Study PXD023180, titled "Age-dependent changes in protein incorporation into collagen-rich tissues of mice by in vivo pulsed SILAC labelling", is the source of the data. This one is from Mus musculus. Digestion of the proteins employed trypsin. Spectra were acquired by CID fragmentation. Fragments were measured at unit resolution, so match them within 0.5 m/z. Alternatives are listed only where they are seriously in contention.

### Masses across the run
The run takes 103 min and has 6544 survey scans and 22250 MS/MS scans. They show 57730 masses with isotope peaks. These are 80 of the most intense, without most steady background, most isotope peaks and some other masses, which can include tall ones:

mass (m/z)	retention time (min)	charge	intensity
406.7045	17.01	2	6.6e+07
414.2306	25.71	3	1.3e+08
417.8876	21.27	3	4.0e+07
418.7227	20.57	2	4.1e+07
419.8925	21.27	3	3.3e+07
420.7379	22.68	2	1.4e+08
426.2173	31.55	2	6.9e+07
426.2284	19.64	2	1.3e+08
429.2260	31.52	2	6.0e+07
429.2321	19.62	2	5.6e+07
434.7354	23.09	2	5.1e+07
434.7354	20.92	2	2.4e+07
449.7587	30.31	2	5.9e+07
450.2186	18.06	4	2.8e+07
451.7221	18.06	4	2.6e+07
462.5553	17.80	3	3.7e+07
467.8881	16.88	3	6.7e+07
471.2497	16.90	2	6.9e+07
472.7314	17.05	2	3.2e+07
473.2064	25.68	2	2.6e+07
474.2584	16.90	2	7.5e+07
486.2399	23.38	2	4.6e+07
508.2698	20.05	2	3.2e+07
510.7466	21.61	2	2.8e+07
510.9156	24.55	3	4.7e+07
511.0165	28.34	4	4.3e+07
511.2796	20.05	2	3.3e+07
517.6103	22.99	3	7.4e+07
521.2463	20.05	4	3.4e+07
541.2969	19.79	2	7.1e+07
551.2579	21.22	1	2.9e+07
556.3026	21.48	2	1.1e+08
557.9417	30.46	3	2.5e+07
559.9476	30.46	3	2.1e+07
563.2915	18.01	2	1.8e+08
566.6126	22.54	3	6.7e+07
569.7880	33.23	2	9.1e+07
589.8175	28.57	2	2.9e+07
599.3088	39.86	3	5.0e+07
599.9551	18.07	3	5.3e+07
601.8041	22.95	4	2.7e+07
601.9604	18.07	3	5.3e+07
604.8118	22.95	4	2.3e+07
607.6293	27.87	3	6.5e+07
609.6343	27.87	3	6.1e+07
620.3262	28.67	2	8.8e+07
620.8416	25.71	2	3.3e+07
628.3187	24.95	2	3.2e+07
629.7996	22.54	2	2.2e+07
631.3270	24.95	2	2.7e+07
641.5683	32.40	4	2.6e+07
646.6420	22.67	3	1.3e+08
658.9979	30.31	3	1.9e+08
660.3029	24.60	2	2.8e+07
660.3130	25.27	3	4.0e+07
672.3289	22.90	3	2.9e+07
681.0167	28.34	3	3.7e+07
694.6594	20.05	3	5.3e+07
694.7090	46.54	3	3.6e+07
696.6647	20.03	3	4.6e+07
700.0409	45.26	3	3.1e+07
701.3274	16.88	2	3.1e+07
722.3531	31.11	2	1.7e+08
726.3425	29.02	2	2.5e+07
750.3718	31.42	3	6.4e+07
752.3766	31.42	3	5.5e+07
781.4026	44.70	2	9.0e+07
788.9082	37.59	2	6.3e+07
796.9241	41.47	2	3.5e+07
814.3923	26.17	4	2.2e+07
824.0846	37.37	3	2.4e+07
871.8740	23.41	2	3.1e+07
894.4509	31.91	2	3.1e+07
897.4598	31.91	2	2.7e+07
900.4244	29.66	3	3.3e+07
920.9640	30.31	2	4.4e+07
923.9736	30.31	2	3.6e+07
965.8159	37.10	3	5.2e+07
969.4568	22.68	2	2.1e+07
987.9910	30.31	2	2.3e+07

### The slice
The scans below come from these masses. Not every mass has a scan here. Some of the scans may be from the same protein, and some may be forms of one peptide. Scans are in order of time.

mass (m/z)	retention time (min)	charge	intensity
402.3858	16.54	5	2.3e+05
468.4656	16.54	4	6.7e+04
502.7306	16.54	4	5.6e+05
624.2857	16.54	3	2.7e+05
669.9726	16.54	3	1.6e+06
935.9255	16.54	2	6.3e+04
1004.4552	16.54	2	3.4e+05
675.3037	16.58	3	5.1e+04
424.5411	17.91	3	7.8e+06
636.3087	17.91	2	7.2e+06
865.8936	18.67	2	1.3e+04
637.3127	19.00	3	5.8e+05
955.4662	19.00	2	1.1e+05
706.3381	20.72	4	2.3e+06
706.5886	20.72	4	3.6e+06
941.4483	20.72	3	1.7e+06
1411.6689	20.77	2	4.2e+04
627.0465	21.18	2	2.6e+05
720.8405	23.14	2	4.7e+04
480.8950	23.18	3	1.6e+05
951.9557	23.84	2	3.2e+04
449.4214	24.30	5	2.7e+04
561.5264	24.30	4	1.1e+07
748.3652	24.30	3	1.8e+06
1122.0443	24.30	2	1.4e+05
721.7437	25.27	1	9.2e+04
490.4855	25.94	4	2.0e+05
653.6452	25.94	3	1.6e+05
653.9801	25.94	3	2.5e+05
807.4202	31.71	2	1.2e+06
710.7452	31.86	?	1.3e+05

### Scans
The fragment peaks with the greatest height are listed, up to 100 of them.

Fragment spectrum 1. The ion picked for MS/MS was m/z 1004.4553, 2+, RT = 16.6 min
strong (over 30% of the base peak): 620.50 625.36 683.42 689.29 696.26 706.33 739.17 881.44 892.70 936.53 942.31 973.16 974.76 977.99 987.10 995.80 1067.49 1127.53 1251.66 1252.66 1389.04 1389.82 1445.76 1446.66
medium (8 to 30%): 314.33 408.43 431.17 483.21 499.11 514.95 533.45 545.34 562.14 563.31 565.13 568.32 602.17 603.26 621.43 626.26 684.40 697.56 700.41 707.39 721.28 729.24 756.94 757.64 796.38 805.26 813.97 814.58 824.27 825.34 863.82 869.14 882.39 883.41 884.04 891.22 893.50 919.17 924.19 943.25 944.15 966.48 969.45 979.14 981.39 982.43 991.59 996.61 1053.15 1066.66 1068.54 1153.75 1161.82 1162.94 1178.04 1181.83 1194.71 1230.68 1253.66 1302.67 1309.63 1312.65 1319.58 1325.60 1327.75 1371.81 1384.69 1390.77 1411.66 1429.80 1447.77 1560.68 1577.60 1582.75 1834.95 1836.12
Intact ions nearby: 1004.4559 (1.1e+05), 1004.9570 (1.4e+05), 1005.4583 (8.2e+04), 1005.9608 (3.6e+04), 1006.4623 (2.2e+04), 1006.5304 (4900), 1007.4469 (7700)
Suggested sequence: HSGSGHGHGQGQGQAGHQQR
ID confidence: almost certain, 99%
Source protein: Filaggrin family member 2 (Flg2, A0AAA9WWH7)
Fragment assignments:
431.17: y3
568.32: y4
625.36: y5
696.26: y6
824.27: y7
881.44: y8
1066.66: y10
1194.71: y11
1251.66: y12
1389.04: y13
1445.76: y14
1582.75: y15
892.70: y18++
563.31: b6
620.50: b7
814.58: b9
942.31: b10
1127.53: b12
1312.65: b14
1577.60: b17
991.59: y9-H2O
545.34: b6-H2O
602.17: b7-H2O
796.38: b9-H2O
981.39: b11-H2O
982.43: b11-NH3
1560.68: b17-NH3
729.24: a8
995.80: precursor-H2O++
621.43: b7 M+1
626.26: y5 M+1
882.39: y8 M+1
943.25: b10 M+1
1252.66: y12 M+1
1446.66: y14 M+1

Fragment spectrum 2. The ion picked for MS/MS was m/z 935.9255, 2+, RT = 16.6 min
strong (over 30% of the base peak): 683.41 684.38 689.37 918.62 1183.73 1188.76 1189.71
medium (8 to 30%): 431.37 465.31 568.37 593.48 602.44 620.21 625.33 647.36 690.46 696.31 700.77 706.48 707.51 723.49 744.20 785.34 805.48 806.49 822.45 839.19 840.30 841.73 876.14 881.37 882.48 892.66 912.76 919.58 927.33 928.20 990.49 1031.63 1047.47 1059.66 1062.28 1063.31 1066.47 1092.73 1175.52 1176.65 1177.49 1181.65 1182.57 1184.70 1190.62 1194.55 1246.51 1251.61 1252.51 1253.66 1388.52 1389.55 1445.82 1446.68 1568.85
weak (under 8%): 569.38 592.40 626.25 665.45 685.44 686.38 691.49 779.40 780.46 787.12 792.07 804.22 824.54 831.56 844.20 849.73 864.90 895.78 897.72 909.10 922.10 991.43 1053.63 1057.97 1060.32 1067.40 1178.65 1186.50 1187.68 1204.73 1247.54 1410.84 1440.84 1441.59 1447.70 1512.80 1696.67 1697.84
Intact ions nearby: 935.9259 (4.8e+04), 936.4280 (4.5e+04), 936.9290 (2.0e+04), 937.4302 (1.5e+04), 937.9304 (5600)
Against scan 1, the neutral mass is about 137.06 Da lighter. The two peak together, so the shorter may have broken off the longer in the ion source. Recurring here: that scan's y4, y5, y6, y8, y10, y11, y12 and y18++. Moved by the same mass: scan 1's b12 to 990.49 (b11 here), b14 to 1175.52 (b13 here).
Suggested sequence: SGSGHGHGQGQGQAGHQQR
ID confidence: almost certain, 99%
Source protein: Filaggrin family member 2 (Flg2, A0AAA9WWH7)
Fragment assignments:
568.37: y4
625.33: y5
696.31: y6
881.37: y8
1066.47: y10
1194.55: y11
1251.61: y12
1388.52: y13
723.49: y14++
792.07: y15++
892.66: y18++
620.21: b7
990.49: b11
1047.47: b12
1175.52: b13
1246.51: b14
1696.67: b18
1177.49: y11-NH3
1067.40: y10 M+1
1178.65: y11-NH3 M+1
1247.54: b14 M+1
1389.55: y13 M+1
1697.84: b18 M+1

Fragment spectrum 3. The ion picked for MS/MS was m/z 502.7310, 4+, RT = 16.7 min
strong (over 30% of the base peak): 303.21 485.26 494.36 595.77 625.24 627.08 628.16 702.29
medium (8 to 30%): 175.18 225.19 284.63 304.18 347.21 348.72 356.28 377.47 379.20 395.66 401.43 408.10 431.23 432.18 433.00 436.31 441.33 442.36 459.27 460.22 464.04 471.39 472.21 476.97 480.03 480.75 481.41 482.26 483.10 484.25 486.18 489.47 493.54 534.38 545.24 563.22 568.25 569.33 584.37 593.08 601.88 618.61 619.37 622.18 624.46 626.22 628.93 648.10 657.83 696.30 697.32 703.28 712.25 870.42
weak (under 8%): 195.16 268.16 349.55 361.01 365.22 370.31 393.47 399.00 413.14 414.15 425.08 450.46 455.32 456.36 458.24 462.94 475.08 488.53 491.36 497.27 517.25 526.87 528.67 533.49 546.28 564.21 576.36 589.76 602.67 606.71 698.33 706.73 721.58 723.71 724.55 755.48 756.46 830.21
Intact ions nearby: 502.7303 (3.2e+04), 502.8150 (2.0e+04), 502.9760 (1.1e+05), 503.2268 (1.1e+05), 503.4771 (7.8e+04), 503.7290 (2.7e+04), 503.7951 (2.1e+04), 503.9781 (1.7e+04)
Same neutral mass as scan 1, at another charge and at about the same time. The peaks in common include that scan's b6, y3, y4, y5 and y6.
Suggested sequence: HSGSGHGHGQGQGQAGHQQR
ID confidence: almost certain, 99%
Source protein: Filaggrin family member 2 (Flg2, A0AAA9WWH7)
Fragment assignments:
175.18: y1
303.21: y2
431.23: y3
568.25: y4
625.24: y5
696.30: y6
441.33: y8++
225.19: b2
563.22: b6
379.20: b8++
545.24: b6-H2O
697.32: y6 M+1

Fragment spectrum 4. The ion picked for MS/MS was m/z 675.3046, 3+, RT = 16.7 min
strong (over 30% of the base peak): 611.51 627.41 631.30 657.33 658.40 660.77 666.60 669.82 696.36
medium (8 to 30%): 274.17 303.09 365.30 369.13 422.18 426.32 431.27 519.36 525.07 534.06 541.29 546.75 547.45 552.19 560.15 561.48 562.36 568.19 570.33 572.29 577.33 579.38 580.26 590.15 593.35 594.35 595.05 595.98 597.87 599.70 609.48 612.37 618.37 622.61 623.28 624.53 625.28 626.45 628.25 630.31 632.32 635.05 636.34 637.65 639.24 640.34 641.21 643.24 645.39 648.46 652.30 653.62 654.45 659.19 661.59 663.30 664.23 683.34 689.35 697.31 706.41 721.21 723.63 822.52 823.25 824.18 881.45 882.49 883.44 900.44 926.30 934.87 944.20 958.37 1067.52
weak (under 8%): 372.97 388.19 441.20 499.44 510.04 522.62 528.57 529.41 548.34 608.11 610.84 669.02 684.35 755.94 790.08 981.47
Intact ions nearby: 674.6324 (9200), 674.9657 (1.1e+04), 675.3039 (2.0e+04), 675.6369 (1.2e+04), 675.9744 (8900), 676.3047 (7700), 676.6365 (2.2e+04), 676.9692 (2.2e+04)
Against scan 1, the neutral mass is about 16.00 Da heavier. The peaks in common include that scan's y3, y4, y5, y6 and y8. Moved by the same mass, divided by the ion's charge: that scan's b6 to 579.38, b7 to 636.34, b10 to 958.37, y18++ to 900.44.
Suggested sequence: HSGSGH[Oxidation]GHGQGQGQAGHQQR
ID confidence: more likely than not, 80%
Source protein: Filaggrin family member 2 (Flg2, A0AAA9WWH7), if the peptide is right
Fragment assignments:
303.09: y2
431.27: y3
568.19: y4
625.28: y5
696.36: y6
881.45: y8
441.20: y8++
597.87: y11++
626.45: y12++
723.63: y14++
900.44: y18++
944.20: y19++
369.13: b4
426.32: b5
579.38: b6
636.34: b7
958.37: b10
572.29: b12++
499.44: b11-H2O++
882.49: y8 M+1

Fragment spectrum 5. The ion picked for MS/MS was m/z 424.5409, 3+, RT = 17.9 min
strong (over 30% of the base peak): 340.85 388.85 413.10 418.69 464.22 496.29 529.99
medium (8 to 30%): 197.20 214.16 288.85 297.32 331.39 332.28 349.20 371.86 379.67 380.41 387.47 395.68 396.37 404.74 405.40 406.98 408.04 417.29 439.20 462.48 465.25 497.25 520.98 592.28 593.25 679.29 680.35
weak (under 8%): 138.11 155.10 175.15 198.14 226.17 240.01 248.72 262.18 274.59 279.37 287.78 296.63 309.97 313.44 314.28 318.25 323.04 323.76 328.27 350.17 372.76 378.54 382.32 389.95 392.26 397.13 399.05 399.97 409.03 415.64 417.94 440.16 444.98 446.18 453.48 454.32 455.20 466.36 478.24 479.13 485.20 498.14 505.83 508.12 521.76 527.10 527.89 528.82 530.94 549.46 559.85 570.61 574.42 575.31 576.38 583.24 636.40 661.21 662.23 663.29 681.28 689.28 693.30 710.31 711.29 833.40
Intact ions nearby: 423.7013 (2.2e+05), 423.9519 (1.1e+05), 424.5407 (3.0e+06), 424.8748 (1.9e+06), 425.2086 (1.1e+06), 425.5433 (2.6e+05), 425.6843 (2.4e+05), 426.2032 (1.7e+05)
Suggested sequence: GRPQGPSQDSSR
ID confidence: almost certain, 99%
Source protein: Filaggrin family member 2 (Flg2, A0AAA9WWH7)
Fragment assignments:
262.18: y2
349.20: y3
464.22: y4
592.28: y5
679.29: y6
388.85: y7++
833.40: y8
417.29: y8++
529.99: y10++
214.16: b2
439.20: b4
496.29: b5
297.32: b6++
340.85: b7++
404.74: b8++
462.48: b9++
505.83: b10++
379.67: y7-H2O++
197.20: b2-NH3
478.24: b5-H2O
395.68: b8-H2O++
418.69: precursor-H2O+++
350.17: y3 M+1
440.16: b4 M+1
465.25: y4 M+1
497.25: b5 M+1

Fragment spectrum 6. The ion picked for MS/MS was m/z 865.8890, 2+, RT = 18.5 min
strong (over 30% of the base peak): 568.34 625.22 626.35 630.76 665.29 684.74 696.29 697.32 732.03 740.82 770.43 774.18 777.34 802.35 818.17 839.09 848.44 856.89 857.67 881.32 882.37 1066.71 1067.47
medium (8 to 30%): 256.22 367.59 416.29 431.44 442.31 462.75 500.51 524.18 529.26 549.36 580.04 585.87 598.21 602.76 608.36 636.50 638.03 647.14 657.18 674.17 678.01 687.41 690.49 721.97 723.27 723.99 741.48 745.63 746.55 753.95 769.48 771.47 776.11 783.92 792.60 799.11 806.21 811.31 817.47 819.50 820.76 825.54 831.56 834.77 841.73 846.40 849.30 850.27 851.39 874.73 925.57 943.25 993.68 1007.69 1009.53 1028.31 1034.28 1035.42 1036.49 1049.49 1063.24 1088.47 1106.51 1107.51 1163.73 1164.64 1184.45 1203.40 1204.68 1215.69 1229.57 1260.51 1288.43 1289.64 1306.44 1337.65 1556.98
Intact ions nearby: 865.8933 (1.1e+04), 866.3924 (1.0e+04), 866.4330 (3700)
Suggested sequence: YSGYGHGQGQAGHQQR
ID confidence: almost certain, 99%
Source protein: Filaggrin family member 2 (Flg2, A0AAA9WWH7)
Fragment assignments:
568.34: y4
625.22: y5
696.29: y6
881.32: y8
1009.53: y9
1066.71: y10
1203.40: y11
1260.51: y12
630.76: y12++
740.82: y14++
665.29: b6
850.27: b8
1106.51: b11
647.14: b6-H2O
1088.47: b11-H2O
856.89: precursor-H2O++
851.39: b8 M+1
1107.51: b11 M+1

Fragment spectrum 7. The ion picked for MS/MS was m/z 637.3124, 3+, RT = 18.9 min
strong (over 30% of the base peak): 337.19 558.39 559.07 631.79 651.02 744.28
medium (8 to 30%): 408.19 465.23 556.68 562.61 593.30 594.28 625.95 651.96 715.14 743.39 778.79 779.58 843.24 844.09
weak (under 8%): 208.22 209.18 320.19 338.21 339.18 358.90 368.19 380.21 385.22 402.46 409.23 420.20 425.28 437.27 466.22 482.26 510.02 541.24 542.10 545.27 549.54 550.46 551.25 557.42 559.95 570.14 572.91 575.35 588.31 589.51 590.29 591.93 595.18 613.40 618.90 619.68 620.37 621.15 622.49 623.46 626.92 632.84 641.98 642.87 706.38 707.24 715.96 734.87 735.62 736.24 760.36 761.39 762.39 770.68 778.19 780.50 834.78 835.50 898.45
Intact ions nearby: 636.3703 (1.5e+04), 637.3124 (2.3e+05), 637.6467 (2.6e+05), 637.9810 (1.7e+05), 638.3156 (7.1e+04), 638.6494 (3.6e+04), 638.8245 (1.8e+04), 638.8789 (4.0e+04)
Suggested sequence: QPQAGQGQPSQSGSGRSPR
ID confidence: almost certain, 99%
Source protein: Filaggrin family member 2 (Flg2, A0AAA9WWH7)
Fragment assignments:
558.39: y11++
622.49: y12++
651.02: y13++
715.14: y14++
743.39: y15++
778.79: y16++
843.24: y17++
562.61: y17+++
482.26: b5
337.19: b3-NH3
408.19: b4-NH3
465.23: b5-NH3
593.30: b6-NH3
409.23: b4-NH3 M+1
594.28: b6-NH3 M+1

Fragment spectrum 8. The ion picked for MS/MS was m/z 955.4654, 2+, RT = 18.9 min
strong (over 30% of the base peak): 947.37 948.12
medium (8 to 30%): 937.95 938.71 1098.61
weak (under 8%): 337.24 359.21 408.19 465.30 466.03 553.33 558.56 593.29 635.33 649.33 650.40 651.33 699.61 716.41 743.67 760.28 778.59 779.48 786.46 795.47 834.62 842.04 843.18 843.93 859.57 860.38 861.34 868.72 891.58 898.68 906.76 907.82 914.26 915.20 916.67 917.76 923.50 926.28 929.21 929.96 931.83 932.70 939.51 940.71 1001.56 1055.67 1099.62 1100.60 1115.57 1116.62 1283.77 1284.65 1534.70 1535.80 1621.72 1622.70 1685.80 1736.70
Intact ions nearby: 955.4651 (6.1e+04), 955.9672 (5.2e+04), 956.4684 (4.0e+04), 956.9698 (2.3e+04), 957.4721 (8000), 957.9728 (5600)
Suggested sequence: QPQAGQGQPSQSGSGRSPR
ID confidence: almost certain, 99%
Source protein: Filaggrin family member 2 (Flg2, A0AAA9WWH7)
Fragment assignments:
359.21: y3
716.41: y7
1115.57: y11
843.18: y17++
786.46: y8-NH3
1098.61: y11-NH3
1283.77: y13-NH3
337.24: b3-NH3
408.19: b4-NH3
465.30: b5-NH3
650.40: b7-NH3
947.37: precursor-NH3++
651.33: b7-NH3 M+1
1099.62: y11-NH3 M+1
1116.62: y11 M+1
1284.65: y13-NH3 M+1

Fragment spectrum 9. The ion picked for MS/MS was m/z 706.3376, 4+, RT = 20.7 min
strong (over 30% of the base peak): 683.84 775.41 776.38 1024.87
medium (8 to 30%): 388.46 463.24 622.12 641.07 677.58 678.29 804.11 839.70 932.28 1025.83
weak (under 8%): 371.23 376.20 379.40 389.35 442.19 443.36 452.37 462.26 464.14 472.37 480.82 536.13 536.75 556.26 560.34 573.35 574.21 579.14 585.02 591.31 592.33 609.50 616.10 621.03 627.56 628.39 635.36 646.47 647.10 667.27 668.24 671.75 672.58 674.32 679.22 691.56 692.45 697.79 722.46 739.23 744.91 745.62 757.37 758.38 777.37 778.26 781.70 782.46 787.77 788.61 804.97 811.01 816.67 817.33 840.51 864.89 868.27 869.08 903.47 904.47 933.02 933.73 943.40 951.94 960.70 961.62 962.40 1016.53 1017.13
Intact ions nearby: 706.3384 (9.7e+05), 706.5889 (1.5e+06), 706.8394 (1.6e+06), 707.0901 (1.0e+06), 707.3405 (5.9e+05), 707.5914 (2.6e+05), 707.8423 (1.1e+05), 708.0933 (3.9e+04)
Suggested sequence: GRPQGPSQDSSRQPQAGQGQPSQSGSGR
ID confidence: almost certain, 99%
Source protein: Filaggrin family member 2 (Flg2, A0AAA9WWH7)
Fragment assignments:
376.20: y4
463.24: y5
591.31: y6
678.29: y7
775.41: y8
388.46: y8++
804.11: b15++
839.70: b16++
932.28: b18++
641.07: b19+++
1024.87: b20++
757.37: y8-H2O
464.14: y5 M+1
592.33: y6 M+1
679.22: y7 M+1
776.38: y8 M+1

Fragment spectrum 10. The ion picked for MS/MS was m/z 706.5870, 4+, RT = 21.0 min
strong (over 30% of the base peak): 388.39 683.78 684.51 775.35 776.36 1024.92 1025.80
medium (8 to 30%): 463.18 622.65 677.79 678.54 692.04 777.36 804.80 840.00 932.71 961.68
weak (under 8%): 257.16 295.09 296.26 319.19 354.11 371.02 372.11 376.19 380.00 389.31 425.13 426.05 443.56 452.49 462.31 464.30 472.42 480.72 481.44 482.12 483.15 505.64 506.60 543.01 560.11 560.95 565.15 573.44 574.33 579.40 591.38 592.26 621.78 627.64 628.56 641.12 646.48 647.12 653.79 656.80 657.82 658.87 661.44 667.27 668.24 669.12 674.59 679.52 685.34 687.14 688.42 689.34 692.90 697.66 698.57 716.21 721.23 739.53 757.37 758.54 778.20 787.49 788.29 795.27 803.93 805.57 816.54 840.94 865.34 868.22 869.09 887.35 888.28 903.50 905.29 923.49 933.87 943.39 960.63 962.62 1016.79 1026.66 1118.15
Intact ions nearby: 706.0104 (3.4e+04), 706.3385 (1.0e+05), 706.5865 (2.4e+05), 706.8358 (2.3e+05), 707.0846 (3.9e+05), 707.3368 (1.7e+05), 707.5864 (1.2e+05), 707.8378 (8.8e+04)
Relative to scan 9, this peptide measures about 1.00 Da heavier. Shared peaks include that scan's b18++, b20++, y4, y5, y6, y7, y8 and y8++.
Suggested sequence: GRPQGPSQDSSR[Deamidated]QPQAGQGQPSQSGSGR
ID confidence: about even, 50%
Competing matches: GRPQGPSQDSSRQ[Deamidated]PQAGQGQPSQSGSGR - less likely, 20%; GRPQGPSQDSSRQPQAGQGQPSQSGSGR via the M+1 peak - less likely, 15%; GRPQGPSQDSSRQPQ[Deamidated]AGQGQPSQSGSGR - less likely, 5%
Source protein: Filaggrin family member 2 (Flg2, A0AAA9WWH7)
Fragment assignments (best match):
319.19: y3
376.19: y4
463.18: y5
591.38: y6
678.54: y7
775.35: y8
388.39: y8++
903.50: y9
960.63: y10
923.49: b9
692.04: b13++
804.80: b15++
840.00: b16++
932.71: b18++
1024.92: b20++
683.78: b20+++
464.30: y5 M+1
679.52: y7 M+1
776.36: y8 M+1

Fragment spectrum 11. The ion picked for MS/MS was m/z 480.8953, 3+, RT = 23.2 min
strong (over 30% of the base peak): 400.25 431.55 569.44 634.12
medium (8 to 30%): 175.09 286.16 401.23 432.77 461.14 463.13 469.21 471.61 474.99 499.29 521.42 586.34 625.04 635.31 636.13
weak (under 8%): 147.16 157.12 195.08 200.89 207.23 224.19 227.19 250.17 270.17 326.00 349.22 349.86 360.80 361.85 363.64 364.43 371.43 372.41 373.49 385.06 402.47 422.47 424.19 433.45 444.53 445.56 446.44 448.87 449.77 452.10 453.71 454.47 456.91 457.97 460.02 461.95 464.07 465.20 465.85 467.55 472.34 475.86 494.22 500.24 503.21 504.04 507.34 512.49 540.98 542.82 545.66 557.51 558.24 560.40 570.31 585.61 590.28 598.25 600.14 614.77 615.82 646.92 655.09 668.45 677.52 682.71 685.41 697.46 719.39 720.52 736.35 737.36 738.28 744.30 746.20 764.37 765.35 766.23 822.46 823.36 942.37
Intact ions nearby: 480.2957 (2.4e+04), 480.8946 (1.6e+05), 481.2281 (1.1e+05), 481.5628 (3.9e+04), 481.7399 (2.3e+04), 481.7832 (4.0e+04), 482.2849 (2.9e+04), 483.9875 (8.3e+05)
Suggested sequence: SSEGEEHSVVPQR
ID confidence: almost certain, 99%
Source protein: Filaggrin family member 2 (Flg2, A0AAA9WWH7)
Fragment assignments:
400.25: y3
499.29: y4
685.41: y6
822.46: y7
569.44: y10++
942.37: b9
471.61: b9++
521.42: b10++
175.09: y1 or b2
286.16: b3-H2O or y2-NH3
463.13: b9-H2O++ or b9-NH3++
625.04: b12-H2O++ or y11-H2O++
634.12: y11++ or b12++
474.99: precursor-H2O+++
401.23: y3 M+1
500.24: y4 M+1

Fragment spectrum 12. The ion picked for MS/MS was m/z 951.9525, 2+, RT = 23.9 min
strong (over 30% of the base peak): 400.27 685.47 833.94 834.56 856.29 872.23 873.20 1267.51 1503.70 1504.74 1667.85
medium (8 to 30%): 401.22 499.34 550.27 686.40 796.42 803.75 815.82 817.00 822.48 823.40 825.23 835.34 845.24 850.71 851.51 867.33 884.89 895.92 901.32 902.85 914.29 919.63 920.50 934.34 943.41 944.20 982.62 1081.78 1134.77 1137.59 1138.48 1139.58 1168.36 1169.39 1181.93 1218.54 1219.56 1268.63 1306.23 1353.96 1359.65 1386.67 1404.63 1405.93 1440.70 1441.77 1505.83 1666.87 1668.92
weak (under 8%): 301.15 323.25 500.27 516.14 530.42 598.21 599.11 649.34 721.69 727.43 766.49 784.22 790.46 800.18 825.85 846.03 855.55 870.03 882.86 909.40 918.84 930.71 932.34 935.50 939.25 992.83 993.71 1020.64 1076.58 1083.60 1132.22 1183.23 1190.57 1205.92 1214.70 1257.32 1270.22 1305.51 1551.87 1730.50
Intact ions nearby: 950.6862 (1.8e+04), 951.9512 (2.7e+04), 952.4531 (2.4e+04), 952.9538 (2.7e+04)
Compared with scan 11, this peptide measures about 462.23 Da heavier. The peaks in common include scan 11's y3, y4, y6 and y7. Shifted by that mass: that scan's b9 to 1404.63 (b13 here).
Suggested sequence: VHPESSEGEEHSVVPQR
ID confidence: almost certain, 99%
Source protein: Filaggrin family member 2 (Flg2, A0AAA9WWH7)
Fragment assignments:
400.27: y3
499.34: y4
685.47: y6
822.48: y7
1137.59: y10
1440.70: y13
1666.87: y15
833.94: y15++
550.27: b5
766.49: b7
823.40: b8
1218.54: b11
1305.51: b12
1404.63: b13
1503.70: b14
1551.87: y14-H2O
934.34: b9-H2O
1386.67: b13-H2O
1190.57: a11
401.22: y3 M+1
500.27: y4 M+1
686.40: y6 M+1
935.50: b9-H2O M+1
1138.48: y10 M+1
1219.56: b11 M+1
1441.77: y13 M+1
1504.74: b14 M+1

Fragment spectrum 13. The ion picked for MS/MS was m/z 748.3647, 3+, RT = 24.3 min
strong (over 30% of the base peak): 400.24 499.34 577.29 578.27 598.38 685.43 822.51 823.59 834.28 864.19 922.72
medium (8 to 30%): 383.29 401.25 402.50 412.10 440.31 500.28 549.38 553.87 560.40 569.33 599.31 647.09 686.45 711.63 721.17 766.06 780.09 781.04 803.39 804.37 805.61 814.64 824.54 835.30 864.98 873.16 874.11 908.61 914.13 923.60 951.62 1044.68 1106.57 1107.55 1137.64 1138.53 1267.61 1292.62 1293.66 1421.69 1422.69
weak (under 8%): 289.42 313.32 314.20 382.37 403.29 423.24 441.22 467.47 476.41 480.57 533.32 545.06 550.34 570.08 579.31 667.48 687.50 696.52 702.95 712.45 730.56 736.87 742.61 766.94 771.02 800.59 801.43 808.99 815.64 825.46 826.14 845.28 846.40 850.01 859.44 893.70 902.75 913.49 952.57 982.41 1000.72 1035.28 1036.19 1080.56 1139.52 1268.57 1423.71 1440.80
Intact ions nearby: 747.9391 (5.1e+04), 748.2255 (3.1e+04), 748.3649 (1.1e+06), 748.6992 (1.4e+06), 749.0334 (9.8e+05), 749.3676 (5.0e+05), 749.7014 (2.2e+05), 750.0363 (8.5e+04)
Compared with scan 12, this peptide measures about 340.18 Da heavier. The peaks in common include scan 12's y3, y4, y6, y7, y10, y13 and y15++. Moved by the same mass: scan 12's b7 to 1106.57 (b10 here).
Suggested sequence: RSPVHPESSEGEEHSVVPQR
ID confidence: almost certain, 99%
Source protein: Filaggrin family member 2 (Flg2, A0AAA9WWH7)
Fragment assignments:
400.24: y3
499.34: y4
598.38: y5
685.43: y6
822.51: y7
951.62: y8
476.41: y8++
1080.56: y9
1137.64: y10
569.33: y10++
1440.80: y13
721.17: y13++
834.28: y15++
1000.72: y18++
440.31: b4
577.29: b5
803.39: b7
1106.57: b10
553.87: b10++
1292.62: b12
647.09: b12++
1421.69: b13
711.63: b13++
780.09: b14++
873.16: b16++
922.72: b17++
1422.69: y13-H2O
814.64: b15-H2O++
864.19: b16-H2O++
913.49: b17-H2O++
313.32: a3
549.38: a5 or b15+++
560.40: y10-H2O++ or b5-NH3
401.25: y3 M+1
441.22: b4 M+1
500.28: y4 M+1
578.27: b5 M+1
599.31: y5 M+1
686.45: y6 M+1
952.57: y8 M+1
1107.55: b10 M+1
1138.53: y10 M+1
1293.66: b12 M+1

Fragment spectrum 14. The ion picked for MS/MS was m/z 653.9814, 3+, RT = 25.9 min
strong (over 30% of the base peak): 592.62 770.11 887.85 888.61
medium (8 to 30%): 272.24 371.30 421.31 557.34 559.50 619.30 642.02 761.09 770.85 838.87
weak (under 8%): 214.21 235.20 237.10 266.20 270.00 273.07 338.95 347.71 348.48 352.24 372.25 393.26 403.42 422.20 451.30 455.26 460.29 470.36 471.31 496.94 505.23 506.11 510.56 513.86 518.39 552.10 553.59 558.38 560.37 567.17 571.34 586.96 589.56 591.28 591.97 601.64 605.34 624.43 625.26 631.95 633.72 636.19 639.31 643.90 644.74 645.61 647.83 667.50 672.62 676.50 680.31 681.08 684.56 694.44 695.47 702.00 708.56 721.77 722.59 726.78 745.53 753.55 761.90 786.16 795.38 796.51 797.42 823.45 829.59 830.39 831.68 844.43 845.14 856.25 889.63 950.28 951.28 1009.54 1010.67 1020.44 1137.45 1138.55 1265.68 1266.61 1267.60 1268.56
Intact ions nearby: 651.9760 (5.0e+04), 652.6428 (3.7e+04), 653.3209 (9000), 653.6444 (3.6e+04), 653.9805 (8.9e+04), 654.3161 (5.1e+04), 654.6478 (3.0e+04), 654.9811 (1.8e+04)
Suggested sequence: SPVHPESSEGEEHSVVPR via the M+1 peak
ID confidence: almost certain, 99%
Source protein: Filaggrin family member 2 (Flg2, A0AAA9WWH7)
Fragment assignments:
272.24: y2
371.30: y3
470.36: y4
557.34: y5
694.44: y6
823.45: y7
1009.54: y9
770.11: y14++
838.87: y15++
559.50: y15+++
887.85: y16++
592.62: y16+++
421.31: b4
702.00: b13++
745.53: b14++
761.09: y14-H2O++
266.20: b3-H2O
372.25: y3 M+1
422.20: b4 M+1
471.31: y4 M+1
558.38: y5 M+1
695.47: y6 M+1

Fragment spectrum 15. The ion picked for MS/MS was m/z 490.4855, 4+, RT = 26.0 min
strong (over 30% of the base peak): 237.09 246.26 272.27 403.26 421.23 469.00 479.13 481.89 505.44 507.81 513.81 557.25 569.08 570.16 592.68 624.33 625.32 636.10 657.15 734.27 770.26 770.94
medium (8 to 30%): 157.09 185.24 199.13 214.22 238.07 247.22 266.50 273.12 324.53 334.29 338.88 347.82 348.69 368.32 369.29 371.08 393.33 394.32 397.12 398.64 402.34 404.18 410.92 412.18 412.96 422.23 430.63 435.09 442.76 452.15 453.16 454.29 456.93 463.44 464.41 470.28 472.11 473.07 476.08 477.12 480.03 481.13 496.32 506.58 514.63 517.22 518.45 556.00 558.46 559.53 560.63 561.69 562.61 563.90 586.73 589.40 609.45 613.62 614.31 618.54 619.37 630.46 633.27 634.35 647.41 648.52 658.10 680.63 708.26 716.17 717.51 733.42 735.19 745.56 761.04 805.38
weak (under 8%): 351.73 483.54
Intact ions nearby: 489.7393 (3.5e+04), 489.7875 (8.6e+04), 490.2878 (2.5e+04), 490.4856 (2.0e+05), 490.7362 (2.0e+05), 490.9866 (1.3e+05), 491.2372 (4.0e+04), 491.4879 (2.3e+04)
Suggested sequence: SPVHPESSEGEEHSVVPR
ID confidence: almost certain, 99%
Source protein: Filaggrin family member 2 (Flg2, A0AAA9WWH7)
Fragment assignments:
272.27: y2
371.08: y3
470.28: y4
557.25: y5
505.44: y9++
570.16: y10++
657.15: y12++
770.26: y14++
513.81: y14+++
421.23: b4
647.41: b6
734.27: b7
569.08: b11++
633.27: b12++
745.56: b14++
157.09: a2 or y1-H2O
422.23: b4 M+1
735.19: b7 M+1

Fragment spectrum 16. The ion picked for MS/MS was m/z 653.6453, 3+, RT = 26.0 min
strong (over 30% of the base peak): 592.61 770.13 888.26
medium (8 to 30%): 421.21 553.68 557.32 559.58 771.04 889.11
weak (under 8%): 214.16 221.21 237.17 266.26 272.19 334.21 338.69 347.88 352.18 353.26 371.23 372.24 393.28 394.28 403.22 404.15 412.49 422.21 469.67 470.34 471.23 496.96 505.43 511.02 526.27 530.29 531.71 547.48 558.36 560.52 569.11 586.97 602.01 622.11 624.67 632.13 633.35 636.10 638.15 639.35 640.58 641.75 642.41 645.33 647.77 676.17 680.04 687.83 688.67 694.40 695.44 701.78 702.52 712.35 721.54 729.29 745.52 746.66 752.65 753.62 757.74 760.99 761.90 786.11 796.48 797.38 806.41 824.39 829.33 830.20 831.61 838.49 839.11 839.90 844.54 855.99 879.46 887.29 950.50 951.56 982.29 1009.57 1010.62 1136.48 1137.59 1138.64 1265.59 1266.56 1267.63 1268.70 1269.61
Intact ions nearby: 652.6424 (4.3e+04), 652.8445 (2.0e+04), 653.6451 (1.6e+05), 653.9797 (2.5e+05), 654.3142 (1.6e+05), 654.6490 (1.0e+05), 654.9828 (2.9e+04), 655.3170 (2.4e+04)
The same neutral mass as scan 15, at another charge and at about the same time. Shared peaks include that scan's b4, y2, y3, y4, y5, y9++ and y14++.
Suggested sequence: SPVHPESSEGEEHSVVPR
ID confidence: almost certain, 99%
Source protein: Filaggrin family member 2 (Flg2, A0AAA9WWH7)
Fragment assignments:
272.19: y2
371.23: y3
470.34: y4
557.32: y5
694.40: y6
1009.57: y9
505.43: y9++
770.13: y14++
838.49: y15++
559.58: y15+++
888.26: y16++
592.61: y16+++
421.21: b4
950.50: b9
1136.48: b11
1265.59: b12
701.78: b13++
844.54: b16++
553.68: y15-NH3+++ or y15-H2O+++
372.24: y3 M+1
422.21: b4 M+1
558.36: y5 M+1
695.44: y6 M+1
951.56: b9 M+1
1137.59: b11 M+1
1266.56: b12 M+1

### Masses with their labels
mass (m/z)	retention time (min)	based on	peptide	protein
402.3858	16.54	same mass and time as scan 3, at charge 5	HSGSGHGHGQGQGQAGHQQR	Flg2
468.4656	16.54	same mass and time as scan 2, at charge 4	SGSGHGHGQGQGQAGHQQR	Flg2
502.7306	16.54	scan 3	HSGSGHGHGQGQGQAGHQQR	Flg2
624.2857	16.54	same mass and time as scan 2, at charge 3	SGSGHGHGQGQGQAGHQQR	Flg2
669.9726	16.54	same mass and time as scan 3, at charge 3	HSGSGHGHGQGQGQAGHQQR	Flg2
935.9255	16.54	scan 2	SGSGHGHGQGQGQAGHQQR	Flg2
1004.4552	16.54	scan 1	HSGSGHGHGQGQGQAGHQQR	Flg2
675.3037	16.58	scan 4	HSGSGH[Oxidation]GHGQGQGQAGHQQR (uncertain)	Flg2, if the peptide is right
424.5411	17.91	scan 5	GRPQGPSQDSSR	Flg2
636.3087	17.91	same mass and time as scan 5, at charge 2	GRPQGPSQDSSR	Flg2
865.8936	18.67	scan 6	YSGYGHGQGQAGHQQR	Flg2
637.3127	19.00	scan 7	QPQAGQGQPSQSGSGRSPR	Flg2
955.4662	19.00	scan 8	QPQAGQGQPSQSGSGRSPR	Flg2
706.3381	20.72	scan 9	GRPQGPSQDSSRQPQAGQGQPSQSGSGR	Flg2
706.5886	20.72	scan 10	GRPQGPSQDSSR[Deamidated]QPQAGQGQPSQSGSGR (modification uncertain)	Flg2
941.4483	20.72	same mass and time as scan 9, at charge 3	GRPQGPSQDSSRQPQAGQGQPSQSGSGR	Flg2
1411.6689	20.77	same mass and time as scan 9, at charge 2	GRPQGPSQDSSRQPQAGQGQPSQSGSGR	Flg2
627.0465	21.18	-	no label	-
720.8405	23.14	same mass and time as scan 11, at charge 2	SSEGEEHSVVPQR	Flg2
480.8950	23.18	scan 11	SSEGEEHSVVPQR	Flg2
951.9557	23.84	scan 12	VHPESSEGEEHSVVPQR	Flg2
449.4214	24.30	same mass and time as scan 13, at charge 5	RSPVHPESSEGEEHSVVPQR	Flg2
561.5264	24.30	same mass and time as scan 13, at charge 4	RSPVHPESSEGEEHSVVPQR	Flg2
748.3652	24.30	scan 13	RSPVHPESSEGEEHSVVPQR	Flg2
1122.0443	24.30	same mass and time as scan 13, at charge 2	RSPVHPESSEGEEHSVVPQR	Flg2
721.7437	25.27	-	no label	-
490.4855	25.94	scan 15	SPVHPESSEGEEHSVVPR	Flg2
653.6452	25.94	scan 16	SPVHPESSEGEEHSVVPR	Flg2
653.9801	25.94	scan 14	SPVHPESSEGEEHSVVPR via the M+1 peak	Flg2
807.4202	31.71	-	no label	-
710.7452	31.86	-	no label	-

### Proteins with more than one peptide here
- Scans 1, 2, 3, 5, 6, 7, 8, 9, 10, 11, 12, 13, 14, 15 and 16: 10 peptides of Filaggrin family member 2 (Flg2, A0AAA9WWH7). These scans cover residues 942-959, 961-976, 984-995 and 1062-1132 of its 6708 residues. Scan 4 may belong here too.